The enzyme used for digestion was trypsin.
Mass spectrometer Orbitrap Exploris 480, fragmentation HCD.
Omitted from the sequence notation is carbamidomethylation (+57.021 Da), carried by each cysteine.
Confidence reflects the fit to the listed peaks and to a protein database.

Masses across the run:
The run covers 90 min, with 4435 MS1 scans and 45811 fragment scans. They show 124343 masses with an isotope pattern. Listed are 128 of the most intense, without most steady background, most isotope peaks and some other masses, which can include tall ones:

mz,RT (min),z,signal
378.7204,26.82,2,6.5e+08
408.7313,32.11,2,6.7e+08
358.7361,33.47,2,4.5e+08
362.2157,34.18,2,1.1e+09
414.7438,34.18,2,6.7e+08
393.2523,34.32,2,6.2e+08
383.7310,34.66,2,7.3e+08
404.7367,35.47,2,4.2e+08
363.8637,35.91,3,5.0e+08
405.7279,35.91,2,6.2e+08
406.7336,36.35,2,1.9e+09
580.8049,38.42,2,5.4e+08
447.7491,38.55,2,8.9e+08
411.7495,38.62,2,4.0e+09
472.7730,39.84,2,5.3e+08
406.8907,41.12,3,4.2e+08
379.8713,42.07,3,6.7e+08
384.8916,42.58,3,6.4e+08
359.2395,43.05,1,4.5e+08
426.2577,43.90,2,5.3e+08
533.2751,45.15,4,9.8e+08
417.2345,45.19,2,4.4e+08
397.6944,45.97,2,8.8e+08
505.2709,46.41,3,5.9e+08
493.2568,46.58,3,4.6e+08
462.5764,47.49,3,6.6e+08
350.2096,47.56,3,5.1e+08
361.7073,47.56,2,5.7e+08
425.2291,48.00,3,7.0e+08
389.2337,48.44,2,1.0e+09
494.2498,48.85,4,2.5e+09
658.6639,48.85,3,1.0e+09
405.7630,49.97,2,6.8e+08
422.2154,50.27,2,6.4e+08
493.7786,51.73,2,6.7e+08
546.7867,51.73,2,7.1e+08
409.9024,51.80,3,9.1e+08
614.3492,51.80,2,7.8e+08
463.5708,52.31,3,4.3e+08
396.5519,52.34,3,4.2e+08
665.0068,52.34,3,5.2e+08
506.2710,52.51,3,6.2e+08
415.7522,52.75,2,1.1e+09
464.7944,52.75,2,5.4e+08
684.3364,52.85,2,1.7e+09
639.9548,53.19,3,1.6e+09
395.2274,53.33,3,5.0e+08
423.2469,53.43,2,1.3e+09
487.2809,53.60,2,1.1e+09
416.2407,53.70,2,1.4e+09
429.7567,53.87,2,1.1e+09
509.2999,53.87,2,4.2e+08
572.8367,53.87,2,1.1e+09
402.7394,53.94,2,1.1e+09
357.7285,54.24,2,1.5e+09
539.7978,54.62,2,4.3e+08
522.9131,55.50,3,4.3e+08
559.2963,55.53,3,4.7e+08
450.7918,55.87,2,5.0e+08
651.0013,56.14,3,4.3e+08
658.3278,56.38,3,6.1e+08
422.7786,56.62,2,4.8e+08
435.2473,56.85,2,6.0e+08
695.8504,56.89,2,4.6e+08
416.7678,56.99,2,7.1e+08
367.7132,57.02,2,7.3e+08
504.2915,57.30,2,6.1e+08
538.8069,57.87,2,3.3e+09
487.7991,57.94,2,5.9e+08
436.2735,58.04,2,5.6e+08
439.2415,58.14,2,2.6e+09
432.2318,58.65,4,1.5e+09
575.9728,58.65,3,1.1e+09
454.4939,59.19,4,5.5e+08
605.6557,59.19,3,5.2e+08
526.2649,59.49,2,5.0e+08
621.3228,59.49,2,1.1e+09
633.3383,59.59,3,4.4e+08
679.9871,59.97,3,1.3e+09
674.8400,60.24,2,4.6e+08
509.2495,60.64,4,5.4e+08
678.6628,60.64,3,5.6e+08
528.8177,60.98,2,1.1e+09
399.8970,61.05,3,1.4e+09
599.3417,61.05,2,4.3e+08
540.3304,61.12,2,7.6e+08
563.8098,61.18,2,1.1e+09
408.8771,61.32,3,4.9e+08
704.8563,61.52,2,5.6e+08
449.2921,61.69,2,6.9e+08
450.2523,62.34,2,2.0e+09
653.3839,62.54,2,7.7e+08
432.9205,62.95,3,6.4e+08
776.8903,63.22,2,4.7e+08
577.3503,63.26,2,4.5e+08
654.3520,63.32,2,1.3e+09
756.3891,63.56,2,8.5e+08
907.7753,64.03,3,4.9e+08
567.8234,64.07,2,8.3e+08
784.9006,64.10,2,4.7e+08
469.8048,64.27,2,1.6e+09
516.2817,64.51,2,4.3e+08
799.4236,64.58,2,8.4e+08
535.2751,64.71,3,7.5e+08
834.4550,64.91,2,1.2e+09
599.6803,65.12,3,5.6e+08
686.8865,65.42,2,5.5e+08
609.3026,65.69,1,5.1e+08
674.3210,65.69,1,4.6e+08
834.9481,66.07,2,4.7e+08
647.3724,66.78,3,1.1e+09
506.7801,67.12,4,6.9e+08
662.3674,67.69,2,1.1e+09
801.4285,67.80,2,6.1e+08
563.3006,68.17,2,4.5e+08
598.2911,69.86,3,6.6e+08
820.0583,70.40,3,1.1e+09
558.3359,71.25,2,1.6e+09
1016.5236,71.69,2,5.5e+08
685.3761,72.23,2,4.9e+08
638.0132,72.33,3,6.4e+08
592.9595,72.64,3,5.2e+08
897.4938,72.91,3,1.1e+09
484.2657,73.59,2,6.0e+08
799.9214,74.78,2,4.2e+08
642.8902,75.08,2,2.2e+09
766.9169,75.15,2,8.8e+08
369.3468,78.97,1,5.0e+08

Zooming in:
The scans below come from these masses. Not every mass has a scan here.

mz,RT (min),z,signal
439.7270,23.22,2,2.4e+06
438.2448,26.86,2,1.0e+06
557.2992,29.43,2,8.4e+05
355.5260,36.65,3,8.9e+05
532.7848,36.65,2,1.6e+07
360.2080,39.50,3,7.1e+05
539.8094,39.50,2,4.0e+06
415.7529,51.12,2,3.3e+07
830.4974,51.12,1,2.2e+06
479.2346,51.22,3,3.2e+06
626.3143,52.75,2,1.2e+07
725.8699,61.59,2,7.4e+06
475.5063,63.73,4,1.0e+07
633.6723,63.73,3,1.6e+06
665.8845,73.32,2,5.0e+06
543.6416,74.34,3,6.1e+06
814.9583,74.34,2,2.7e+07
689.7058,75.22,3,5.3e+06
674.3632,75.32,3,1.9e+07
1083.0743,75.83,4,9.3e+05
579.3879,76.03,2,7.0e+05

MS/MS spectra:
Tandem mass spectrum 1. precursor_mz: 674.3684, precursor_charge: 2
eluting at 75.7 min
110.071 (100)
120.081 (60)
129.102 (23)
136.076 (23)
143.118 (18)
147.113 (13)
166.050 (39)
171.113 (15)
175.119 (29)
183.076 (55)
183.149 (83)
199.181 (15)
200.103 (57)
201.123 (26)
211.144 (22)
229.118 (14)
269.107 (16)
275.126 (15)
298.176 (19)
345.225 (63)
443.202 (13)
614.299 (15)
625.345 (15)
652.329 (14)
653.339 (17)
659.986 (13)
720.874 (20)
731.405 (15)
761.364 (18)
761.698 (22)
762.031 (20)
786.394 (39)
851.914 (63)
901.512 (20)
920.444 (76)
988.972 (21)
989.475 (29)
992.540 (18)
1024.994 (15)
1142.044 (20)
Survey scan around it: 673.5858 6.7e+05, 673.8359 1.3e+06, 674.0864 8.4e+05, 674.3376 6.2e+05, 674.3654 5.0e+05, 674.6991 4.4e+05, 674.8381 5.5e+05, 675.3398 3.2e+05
Assigned peaks:
y1: 175.12
y7: 731.41
y9: 901.51
b2: 229.12
a2: 201.12
Imm-F: 120.08
Interpretation: DIFAGITDIIGGR
Match confidence: medium, 70%

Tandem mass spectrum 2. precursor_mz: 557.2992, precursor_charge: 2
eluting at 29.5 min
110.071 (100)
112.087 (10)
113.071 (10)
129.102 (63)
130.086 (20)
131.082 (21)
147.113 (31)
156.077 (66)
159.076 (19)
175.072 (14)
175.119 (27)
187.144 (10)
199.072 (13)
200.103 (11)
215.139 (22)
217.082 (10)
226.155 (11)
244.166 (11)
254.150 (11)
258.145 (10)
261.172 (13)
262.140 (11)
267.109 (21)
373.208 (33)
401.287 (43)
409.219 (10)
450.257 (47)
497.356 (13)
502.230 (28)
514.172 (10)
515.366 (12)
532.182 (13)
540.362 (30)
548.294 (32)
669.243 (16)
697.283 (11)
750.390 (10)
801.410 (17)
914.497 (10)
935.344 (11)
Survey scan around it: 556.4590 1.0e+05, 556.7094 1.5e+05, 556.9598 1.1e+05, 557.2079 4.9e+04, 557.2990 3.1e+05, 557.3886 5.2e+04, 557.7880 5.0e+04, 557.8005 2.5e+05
Assigned peaks:
y1: 147.11
y3: 373.21
y7: 801.41
y8: 914.50
b2: 200.10
y1-H2O: 129.10
y1-NH3: 130.09
y2-H2O: 258.15
b4-H2O: 409.22
parent-H2O(2+): 548.29
Interpretation: QALNEGKPEK
Match confidence: fairly high, 85%

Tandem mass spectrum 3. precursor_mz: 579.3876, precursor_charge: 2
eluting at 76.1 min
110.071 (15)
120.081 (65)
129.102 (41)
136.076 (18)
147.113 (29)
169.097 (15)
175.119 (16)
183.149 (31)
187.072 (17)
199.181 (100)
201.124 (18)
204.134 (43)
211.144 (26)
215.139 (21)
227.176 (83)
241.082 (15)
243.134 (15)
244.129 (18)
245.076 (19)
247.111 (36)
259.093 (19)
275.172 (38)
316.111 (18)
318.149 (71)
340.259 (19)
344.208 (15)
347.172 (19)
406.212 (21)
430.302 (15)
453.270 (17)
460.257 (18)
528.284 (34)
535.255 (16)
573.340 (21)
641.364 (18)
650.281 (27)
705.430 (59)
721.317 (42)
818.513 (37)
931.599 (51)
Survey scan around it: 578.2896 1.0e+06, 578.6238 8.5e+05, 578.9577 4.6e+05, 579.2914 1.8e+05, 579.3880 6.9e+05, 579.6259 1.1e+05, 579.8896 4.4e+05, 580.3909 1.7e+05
Assigned peaks: none
Interpretation: unassigned
Several fragments fit a peptide of similar m/z: M(+15.99)VAPIIEELADEMAGK, charge 3, m/z 578.29; its peaks: y1 147.11, y2 204.13, b2 247.11, y3 275.17, b3 318.15, y4 406.21, b5 528.28, y5 535.26, y6 650.28, y7 721.32

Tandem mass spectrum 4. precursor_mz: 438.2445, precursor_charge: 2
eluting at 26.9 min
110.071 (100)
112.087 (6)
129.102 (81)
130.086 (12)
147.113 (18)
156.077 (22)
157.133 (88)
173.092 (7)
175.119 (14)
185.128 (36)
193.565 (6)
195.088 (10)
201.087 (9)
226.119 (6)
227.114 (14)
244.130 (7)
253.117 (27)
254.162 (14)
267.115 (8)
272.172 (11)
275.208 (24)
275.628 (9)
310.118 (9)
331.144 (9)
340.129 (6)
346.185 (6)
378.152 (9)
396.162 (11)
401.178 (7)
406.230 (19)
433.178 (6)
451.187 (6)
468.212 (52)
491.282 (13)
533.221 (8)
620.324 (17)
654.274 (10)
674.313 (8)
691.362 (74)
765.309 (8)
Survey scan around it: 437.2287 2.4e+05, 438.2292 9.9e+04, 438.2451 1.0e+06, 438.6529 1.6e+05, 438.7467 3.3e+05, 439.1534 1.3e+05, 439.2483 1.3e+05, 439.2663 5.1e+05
Assigned peaks:
y1: 147.11
y2: 275.21
y4: 491.28
y5: 620.32
y6: 691.36
y6(2+): 346.19
b2: 185.13
y1-H2O: 129.10
y1-NH3: 130.09
a2: 157.13
Interpretation: ALAETDKK
Match confidence: high, 99%

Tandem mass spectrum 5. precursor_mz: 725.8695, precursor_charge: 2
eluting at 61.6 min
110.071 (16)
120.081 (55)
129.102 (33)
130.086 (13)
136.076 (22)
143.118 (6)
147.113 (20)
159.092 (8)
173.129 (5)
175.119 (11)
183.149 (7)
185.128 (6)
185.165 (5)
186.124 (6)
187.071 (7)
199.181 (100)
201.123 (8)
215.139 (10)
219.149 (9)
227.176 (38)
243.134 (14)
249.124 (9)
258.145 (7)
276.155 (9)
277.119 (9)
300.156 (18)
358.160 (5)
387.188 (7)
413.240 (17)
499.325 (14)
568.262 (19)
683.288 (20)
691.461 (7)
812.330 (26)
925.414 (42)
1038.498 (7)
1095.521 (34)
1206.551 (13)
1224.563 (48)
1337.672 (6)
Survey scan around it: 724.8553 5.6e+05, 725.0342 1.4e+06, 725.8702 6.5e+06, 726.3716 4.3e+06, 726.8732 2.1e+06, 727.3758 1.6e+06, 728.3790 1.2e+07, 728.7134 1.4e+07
Assigned peaks:
y1: 147.11
y2: 276.16
y4: 568.26
y5: 683.29
y6: 812.33
y7: 925.41
y8: 1038.50
y9: 1095.52
y10: 1224.56
b2: 227.18
b4: 413.24
y1-H2O: 129.10
y1-NH3: 130.09
y2-H2O: 258.15
y3-H2O: 387.19
y10-H2O: 1206.55
a2: 199.18
int. EG: 187.07
int. IE-CO: 215.14
int. IE: 243.13
int. IEG: 300.16
int. LED: 358.16
Imm-Y: 136.08
Interpretation: IIEGILEDYEEK
Match confidence: high, 99%

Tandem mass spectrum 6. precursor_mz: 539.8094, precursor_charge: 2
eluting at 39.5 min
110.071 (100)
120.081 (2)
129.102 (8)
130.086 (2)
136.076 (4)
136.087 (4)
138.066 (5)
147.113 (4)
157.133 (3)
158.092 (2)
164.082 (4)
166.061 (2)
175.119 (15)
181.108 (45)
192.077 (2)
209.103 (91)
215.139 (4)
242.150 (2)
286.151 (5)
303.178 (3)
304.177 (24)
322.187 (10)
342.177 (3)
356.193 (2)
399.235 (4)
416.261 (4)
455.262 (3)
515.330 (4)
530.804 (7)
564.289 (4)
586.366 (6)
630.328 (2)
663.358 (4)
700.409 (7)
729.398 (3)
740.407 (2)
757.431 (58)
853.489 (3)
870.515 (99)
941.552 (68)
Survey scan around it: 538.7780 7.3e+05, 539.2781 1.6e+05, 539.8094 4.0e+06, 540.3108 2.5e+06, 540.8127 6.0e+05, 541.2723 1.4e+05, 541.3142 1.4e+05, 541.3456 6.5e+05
Assigned peaks:
y1: 175.12
y2: 303.18
y3: 416.26
y4: 515.33
y5: 586.37
y6: 700.41
y7: 757.43
y8: 870.52
y9: 941.55
b2: 209.10
b3: 322.19
b6: 564.29
b7: 663.36
y1-NH3: 158.09
y2-NH3: 286.15
y3-NH3: 399.24
y7-NH3: 740.41
y8-NH3: 853.49
b3-H2O: 304.18
a2: 181.11
parent-H2O(2+): 530.80
int. IQ: 242.15
int. GNAV: 342.18
int. AIGN: 356.19
Imm-H: 110.07
Interpretation: HAIGNAVIQR
Match confidence: high, 99%

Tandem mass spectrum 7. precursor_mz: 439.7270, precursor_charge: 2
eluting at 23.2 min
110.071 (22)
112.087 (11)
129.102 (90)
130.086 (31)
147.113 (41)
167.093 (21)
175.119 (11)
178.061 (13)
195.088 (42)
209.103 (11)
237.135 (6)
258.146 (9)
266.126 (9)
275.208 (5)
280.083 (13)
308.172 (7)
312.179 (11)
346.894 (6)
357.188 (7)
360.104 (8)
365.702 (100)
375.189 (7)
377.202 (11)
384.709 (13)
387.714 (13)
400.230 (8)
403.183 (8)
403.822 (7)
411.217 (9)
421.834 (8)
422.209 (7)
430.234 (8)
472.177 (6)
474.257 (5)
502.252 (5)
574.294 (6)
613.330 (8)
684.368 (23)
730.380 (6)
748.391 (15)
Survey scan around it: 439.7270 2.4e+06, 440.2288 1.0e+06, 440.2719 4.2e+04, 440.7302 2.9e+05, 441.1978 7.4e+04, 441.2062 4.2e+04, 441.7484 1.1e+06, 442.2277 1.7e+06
Assigned peaks:
y1: 147.11
y3: 377.20
y5: 613.33
y6: 684.37
y7(2+): 411.22
b2: 195.09
b3: 266.13
b4: 403.18
b5: 502.25
y1-H2O: 129.10
y1-NH3: 130.09
y2-H2O: 258.15
a2: 167.09
a4: 375.19
a5: 474.26
int. AHV: 308.17
Imm-H: 110.07
Interpretation: GHAHVTEK
Match confidence: high, 99%

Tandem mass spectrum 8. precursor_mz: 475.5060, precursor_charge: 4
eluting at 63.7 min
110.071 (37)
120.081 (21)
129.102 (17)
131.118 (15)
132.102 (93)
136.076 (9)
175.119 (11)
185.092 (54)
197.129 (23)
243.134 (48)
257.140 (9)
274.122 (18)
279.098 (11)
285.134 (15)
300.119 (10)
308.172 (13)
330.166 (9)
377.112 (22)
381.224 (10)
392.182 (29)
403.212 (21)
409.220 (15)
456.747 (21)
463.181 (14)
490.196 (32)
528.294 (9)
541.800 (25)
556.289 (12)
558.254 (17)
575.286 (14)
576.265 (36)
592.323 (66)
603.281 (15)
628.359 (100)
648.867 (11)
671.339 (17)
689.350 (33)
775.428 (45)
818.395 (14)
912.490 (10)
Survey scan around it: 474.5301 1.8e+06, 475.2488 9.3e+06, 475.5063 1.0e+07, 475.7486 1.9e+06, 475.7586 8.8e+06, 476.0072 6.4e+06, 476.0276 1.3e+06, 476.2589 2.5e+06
Assigned peaks:
y1: 175.12
y3: 403.21
y5: 628.36
y6: 775.43
y7: 912.49
y7(2+): 456.75
y9(2+): 541.80
y10(2+): 592.32
y11(2+): 648.87
b2: 274.12
b4: 490.20
b5: 603.28
a5: 575.29
int. HF-CO: 257.14
int. HF: 285.13
int. GLH: 308.17
int. TDL: 330.17
int. CTD: 377.11
int. TGLH: 409.22
Imm-H: 110.07
Imm-F: 120.08
Interpretation: LCTDLITGLHFPKPMR
Match confidence: high, 99%

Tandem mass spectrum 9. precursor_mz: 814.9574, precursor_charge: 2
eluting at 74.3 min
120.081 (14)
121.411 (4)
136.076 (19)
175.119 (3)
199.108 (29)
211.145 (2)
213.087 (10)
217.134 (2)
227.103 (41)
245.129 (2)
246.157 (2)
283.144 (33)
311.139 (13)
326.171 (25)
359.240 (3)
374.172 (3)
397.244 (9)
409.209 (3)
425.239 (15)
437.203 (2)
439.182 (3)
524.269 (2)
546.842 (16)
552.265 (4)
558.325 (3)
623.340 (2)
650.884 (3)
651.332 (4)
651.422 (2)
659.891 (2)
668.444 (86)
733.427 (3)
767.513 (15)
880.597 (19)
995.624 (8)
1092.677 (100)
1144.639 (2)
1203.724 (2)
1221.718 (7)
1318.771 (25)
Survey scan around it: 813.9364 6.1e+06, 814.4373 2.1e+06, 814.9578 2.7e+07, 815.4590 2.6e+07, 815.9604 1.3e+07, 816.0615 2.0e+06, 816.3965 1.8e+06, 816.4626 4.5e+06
Assigned peaks:
y1: 175.12
y2: 246.16
y3: 359.24
y6: 668.44
y7: 767.51
y8: 880.60
y9: 995.62
y10: 1092.68
y10(2+): 546.84
y11: 1221.72
y12: 1318.77
y12(2+): 659.89
y13(2+): 733.43
b2: 311.14
y6-NH3: 651.42
y12-H2O(2+): 650.88
a2: 283.14
int. PE-CO: 199.11
int. PL: 211.15
int. PD: 213.09
int. FP-CO: 217.13
int. PE: 227.10
int. FP: 245.13
int. PDL: 326.17
int. FPE: 374.17
int. PDLV: 425.24
int. PEPD: 439.18
int. PEPDL: 552.27
int. PEPDLV: 651.33
Imm-F: 120.08
Imm-Y: 136.08
Interpretation: YFPEPDLVPLVIAR
Match confidence: high, 99%

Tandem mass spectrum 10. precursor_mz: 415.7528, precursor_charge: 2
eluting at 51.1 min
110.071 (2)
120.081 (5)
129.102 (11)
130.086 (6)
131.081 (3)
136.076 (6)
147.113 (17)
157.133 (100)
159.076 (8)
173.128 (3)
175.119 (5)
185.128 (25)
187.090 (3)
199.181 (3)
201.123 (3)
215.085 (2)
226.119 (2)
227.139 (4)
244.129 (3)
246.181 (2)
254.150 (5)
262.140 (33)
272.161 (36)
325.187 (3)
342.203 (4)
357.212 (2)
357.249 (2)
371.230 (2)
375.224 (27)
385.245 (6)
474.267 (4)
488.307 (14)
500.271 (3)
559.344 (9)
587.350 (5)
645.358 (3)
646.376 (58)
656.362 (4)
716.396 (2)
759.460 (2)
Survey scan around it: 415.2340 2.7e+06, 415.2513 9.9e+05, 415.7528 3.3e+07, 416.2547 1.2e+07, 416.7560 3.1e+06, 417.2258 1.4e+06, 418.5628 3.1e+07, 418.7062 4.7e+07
Assigned peaks:
y1: 147.11
y2: 262.14
y3: 375.22
y4: 488.31
y5: 559.34
y6: 646.38
y7: 759.46
b2: 185.13
b3: 272.16
y1-H2O: 129.10
y1-NH3: 130.09
y2-H2O: 244.13
y3-H2O: 357.21
y7-H2O(2+): 371.23
b3-H2O: 254.15
b4-H2O: 325.19
a2: 157.13
int. SA-CO: 131.08
int. SA: 159.08
int. LS-CO: 173.13
int. LS: 201.12
int. IID: 342.20
int. LSAI: 385.25
Interpretation: ALSAIIDK
Match confidence: high, 99%

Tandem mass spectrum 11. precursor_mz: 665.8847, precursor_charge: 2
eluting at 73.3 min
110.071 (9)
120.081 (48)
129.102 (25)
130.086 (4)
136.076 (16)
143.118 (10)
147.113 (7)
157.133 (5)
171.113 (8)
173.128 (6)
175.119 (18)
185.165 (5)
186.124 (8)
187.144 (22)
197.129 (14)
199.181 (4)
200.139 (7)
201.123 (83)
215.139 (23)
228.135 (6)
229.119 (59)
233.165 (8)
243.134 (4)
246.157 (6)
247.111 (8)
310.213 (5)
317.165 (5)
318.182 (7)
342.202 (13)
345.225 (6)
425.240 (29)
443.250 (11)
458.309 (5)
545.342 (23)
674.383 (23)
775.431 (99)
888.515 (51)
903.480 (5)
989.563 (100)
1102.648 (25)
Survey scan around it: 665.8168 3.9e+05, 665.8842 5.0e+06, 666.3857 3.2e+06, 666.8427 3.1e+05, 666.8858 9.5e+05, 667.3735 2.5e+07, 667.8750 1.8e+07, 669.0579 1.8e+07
Assigned peaks:
y1: 175.12
y2: 246.16
y3: 345.23
y4: 458.31
y5: 545.34
y6: 674.38
y7: 775.43
y8: 888.52
y9: 989.56
y10: 1102.65
b2: 229.12
b3: 342.20
b4: 443.25
b4-H2O: 425.24
a2: 201.12
int. VA-CO: 143.12
int. VA: 171.11
int. IT-CO: 187.14
int. IT-H2O: 197.13
int. IT: 215.14
Interpretation: DIITITESIVAR
Match confidence: high, 99%

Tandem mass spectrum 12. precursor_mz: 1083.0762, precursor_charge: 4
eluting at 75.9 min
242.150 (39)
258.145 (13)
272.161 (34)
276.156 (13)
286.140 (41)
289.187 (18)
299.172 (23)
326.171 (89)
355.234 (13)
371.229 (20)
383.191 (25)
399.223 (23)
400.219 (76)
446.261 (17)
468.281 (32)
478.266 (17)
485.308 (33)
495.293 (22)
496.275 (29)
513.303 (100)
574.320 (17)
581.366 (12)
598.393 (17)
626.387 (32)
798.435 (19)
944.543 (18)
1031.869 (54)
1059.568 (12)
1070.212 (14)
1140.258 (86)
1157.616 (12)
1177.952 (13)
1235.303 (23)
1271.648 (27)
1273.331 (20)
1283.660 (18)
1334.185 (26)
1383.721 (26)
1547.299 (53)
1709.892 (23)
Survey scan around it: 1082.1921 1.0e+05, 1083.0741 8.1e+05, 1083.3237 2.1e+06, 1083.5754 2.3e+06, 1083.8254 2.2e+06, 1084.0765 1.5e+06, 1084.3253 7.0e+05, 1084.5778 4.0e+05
Assigned peaks:
y2: 276.16
y4: 446.26
y5: 574.32
y9: 944.54
y10: 1059.57
y12: 1271.65
y21(2+): 1157.62
y23(2+): 1283.66
y24(2+): 1334.19
y25(2+): 1383.72
y28(2+): 1547.30
y28(3+): 1031.87
y29(3+): 1070.21
y31(2+): 1709.89
y31(3+): 1140.26
y32(3+): 1177.95
y34(3+): 1235.30
b3: 272.16
b4: 400.22
b5: 513.30
b6: 626.39
b8: 798.44
y2-H2O: 258.15
b4-NH3: 383.19
b5-H2O: 495.29
b5-NH3: 496.28
a5: 485.31
a6: 598.39
int. LQ: 242.15
int. IGD: 286.14
int. GLQ: 299.17
int. DIP: 326.17
int. LQL: 355.23
int. SLAV: 371.23
int. LIGD: 399.22
Interpretation: TGLQLIGDIPLDPMVVTHDLEGRPLYTLPDDSLAVQAVEK
Match confidence: fairly high, 90%

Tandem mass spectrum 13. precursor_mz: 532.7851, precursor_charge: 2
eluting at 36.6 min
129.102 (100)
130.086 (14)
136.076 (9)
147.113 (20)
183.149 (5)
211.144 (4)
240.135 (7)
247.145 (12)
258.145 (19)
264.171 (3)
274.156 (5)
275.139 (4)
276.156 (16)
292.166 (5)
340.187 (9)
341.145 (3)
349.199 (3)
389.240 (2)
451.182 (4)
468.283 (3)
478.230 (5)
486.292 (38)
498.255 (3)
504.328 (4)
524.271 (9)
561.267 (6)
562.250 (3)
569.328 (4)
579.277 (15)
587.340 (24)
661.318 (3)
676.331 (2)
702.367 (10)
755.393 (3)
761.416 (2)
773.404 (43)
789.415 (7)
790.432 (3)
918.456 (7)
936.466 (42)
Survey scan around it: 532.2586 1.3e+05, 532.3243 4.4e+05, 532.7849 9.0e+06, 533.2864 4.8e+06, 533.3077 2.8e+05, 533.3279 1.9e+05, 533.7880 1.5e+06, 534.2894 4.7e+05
Assigned peaks:
y1: 147.11
y2: 276.16
y3: 389.24
y4: 486.29
y5: 587.34
y6: 702.37
y7: 773.40
y8: 936.47
b2: 292.17
b4: 478.23
b5: 579.28
b6: 676.33
b7: 789.42
b8: 918.46
y1-H2O: 129.10
y1-NH3: 130.09
y2-H2O: 258.15
y4-H2O: 468.28
y5-H2O: 569.33
y7-H2O: 755.39
b2-H2O: 274.16
b2-NH3: 275.14
b5-H2O: 561.27
b5-NH3: 562.25
a2: 264.17
a7: 761.42
parent-NH3(2+): 524.27
int. PI-CO: 183.15
int. PI: 211.14
int. PIE: 340.19
int. YADT: 451.18
Imm-Y: 136.08
Interpretation: KYADTPIEK
Match confidence: high, 99%

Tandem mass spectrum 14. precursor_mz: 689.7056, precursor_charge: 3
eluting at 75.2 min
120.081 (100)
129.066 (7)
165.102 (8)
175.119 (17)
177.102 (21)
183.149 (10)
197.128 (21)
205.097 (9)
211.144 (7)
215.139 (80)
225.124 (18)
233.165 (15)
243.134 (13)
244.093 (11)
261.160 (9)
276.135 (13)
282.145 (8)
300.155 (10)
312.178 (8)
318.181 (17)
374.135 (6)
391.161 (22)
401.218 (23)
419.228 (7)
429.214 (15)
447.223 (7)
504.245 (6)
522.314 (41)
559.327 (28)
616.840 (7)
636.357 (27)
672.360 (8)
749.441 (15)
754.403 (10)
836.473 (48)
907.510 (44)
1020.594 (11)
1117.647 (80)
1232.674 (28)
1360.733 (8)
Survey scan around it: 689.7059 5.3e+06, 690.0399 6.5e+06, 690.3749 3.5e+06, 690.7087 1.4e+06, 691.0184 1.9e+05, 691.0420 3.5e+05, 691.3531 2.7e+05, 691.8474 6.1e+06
Assigned peaks:
y1: 175.12
y2: 312.18
y4: 522.31
y5: 636.36
y6: 749.44
y7: 836.47
y8: 907.51
y9: 1020.59
y10: 1117.65
y10(2+): 559.33
y11: 1232.67
y11(2+): 616.84
y12: 1360.73
y13(2+): 754.40
b2: 243.13
b3: 300.16
b4: 447.22
y12-NH3(2+): 672.36
b2-H2O: 225.12
b3-H2O: 282.15
b4-H2O: 429.21
a2: 215.14
a4: 419.23
int. GF-CO: 177.10
int. PL-CO: 183.15
int. GF: 205.10
int. PL: 211.14
int. FI-CO: 233.17
int. QD: 244.09
int. FI: 261.16
int. FQ: 276.14
int. IGF: 318.18
int. FQD: 391.16
int. IFQD: 504.25
Imm-F: 120.08
Interpretation: EIGFIFQDPLASLNPLHR
Match confidence: high, 99%

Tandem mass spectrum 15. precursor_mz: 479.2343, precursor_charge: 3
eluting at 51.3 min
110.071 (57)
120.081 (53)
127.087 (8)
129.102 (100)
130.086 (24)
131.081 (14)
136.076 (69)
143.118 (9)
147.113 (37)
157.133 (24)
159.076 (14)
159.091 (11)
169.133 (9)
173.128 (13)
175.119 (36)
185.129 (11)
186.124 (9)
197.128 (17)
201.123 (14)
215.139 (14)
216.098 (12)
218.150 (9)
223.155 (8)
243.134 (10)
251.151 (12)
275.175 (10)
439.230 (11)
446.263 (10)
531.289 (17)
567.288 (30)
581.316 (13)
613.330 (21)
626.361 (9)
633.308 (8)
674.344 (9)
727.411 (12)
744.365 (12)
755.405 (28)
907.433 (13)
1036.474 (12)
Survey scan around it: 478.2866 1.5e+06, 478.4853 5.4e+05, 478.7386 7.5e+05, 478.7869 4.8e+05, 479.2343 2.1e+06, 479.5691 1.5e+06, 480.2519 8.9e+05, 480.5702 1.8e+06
Assigned peaks:
y1: 147.11
y5: 613.33
y6: 744.37
y7: 907.43
y8: 1036.47
b2: 159.08
y1-H2O: 129.10
y1-NH3: 130.09
a2: 131.08
Imm-H: 110.07
Imm-Y: 136.08
Interpretation: ASQIEYMSEHLK
Match confidence: high, 99%

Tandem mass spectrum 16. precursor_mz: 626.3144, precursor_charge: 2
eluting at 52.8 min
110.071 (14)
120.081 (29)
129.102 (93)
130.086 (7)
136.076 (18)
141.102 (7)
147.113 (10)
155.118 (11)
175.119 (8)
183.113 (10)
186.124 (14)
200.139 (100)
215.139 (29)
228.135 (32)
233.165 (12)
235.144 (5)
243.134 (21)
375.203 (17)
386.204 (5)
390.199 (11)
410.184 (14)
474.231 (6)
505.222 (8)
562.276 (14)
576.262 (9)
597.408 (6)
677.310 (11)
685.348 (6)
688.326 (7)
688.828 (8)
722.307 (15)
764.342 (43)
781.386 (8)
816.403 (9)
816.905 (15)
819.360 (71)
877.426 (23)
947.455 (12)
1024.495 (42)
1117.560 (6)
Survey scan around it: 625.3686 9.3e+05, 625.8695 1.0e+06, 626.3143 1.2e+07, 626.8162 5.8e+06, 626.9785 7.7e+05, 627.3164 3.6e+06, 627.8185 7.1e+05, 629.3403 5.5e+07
Assigned peaks:
y1: 147.11
y3: 390.20
y4: 505.22
y5: 576.26
y6: 677.31
y7: 764.34
y8: 877.43
y9: 1024.50
b2: 228.14
b3: 375.20
y1-H2O: 129.10
y1-NH3: 130.09
a2: 200.14
Imm-F: 120.08
Interpretation: NIFISTADNEK
Match confidence: high, 99%

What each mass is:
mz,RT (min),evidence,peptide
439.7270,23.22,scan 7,GHAHVTEK
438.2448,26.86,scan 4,ALAETDKK
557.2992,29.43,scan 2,QALNEGKPEK
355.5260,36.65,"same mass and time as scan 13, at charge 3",KYADTPIEK
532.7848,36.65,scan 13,KYADTPIEK
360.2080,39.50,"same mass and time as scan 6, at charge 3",HAIGNAVIQR
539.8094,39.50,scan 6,HAIGNAVIQR
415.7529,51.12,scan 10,ALSAIIDK
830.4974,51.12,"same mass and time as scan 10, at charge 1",ALSAIIDK
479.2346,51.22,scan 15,ASQIEYMSEHLK
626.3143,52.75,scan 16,NIFISTADNEK
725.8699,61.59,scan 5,IIEGILEDYEEK
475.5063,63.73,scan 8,LCTDLITGLHFPKPMR
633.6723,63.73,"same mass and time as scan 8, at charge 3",LCTDLITGLHFPKPMR
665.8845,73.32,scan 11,DIITITESIVAR
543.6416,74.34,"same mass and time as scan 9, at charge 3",YFPEPDLVPLVIAR
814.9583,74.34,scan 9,YFPEPDLVPLVIAR
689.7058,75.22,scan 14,EIGFIFQDPLASLNPLHR
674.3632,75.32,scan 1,DIFAGITDIIGGR (uncertain)
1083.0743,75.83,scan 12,TGLQLIGDIPLDPMVVTHDLEGRPLYTLPDDSLAVQAVEK
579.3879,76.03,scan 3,unlabelled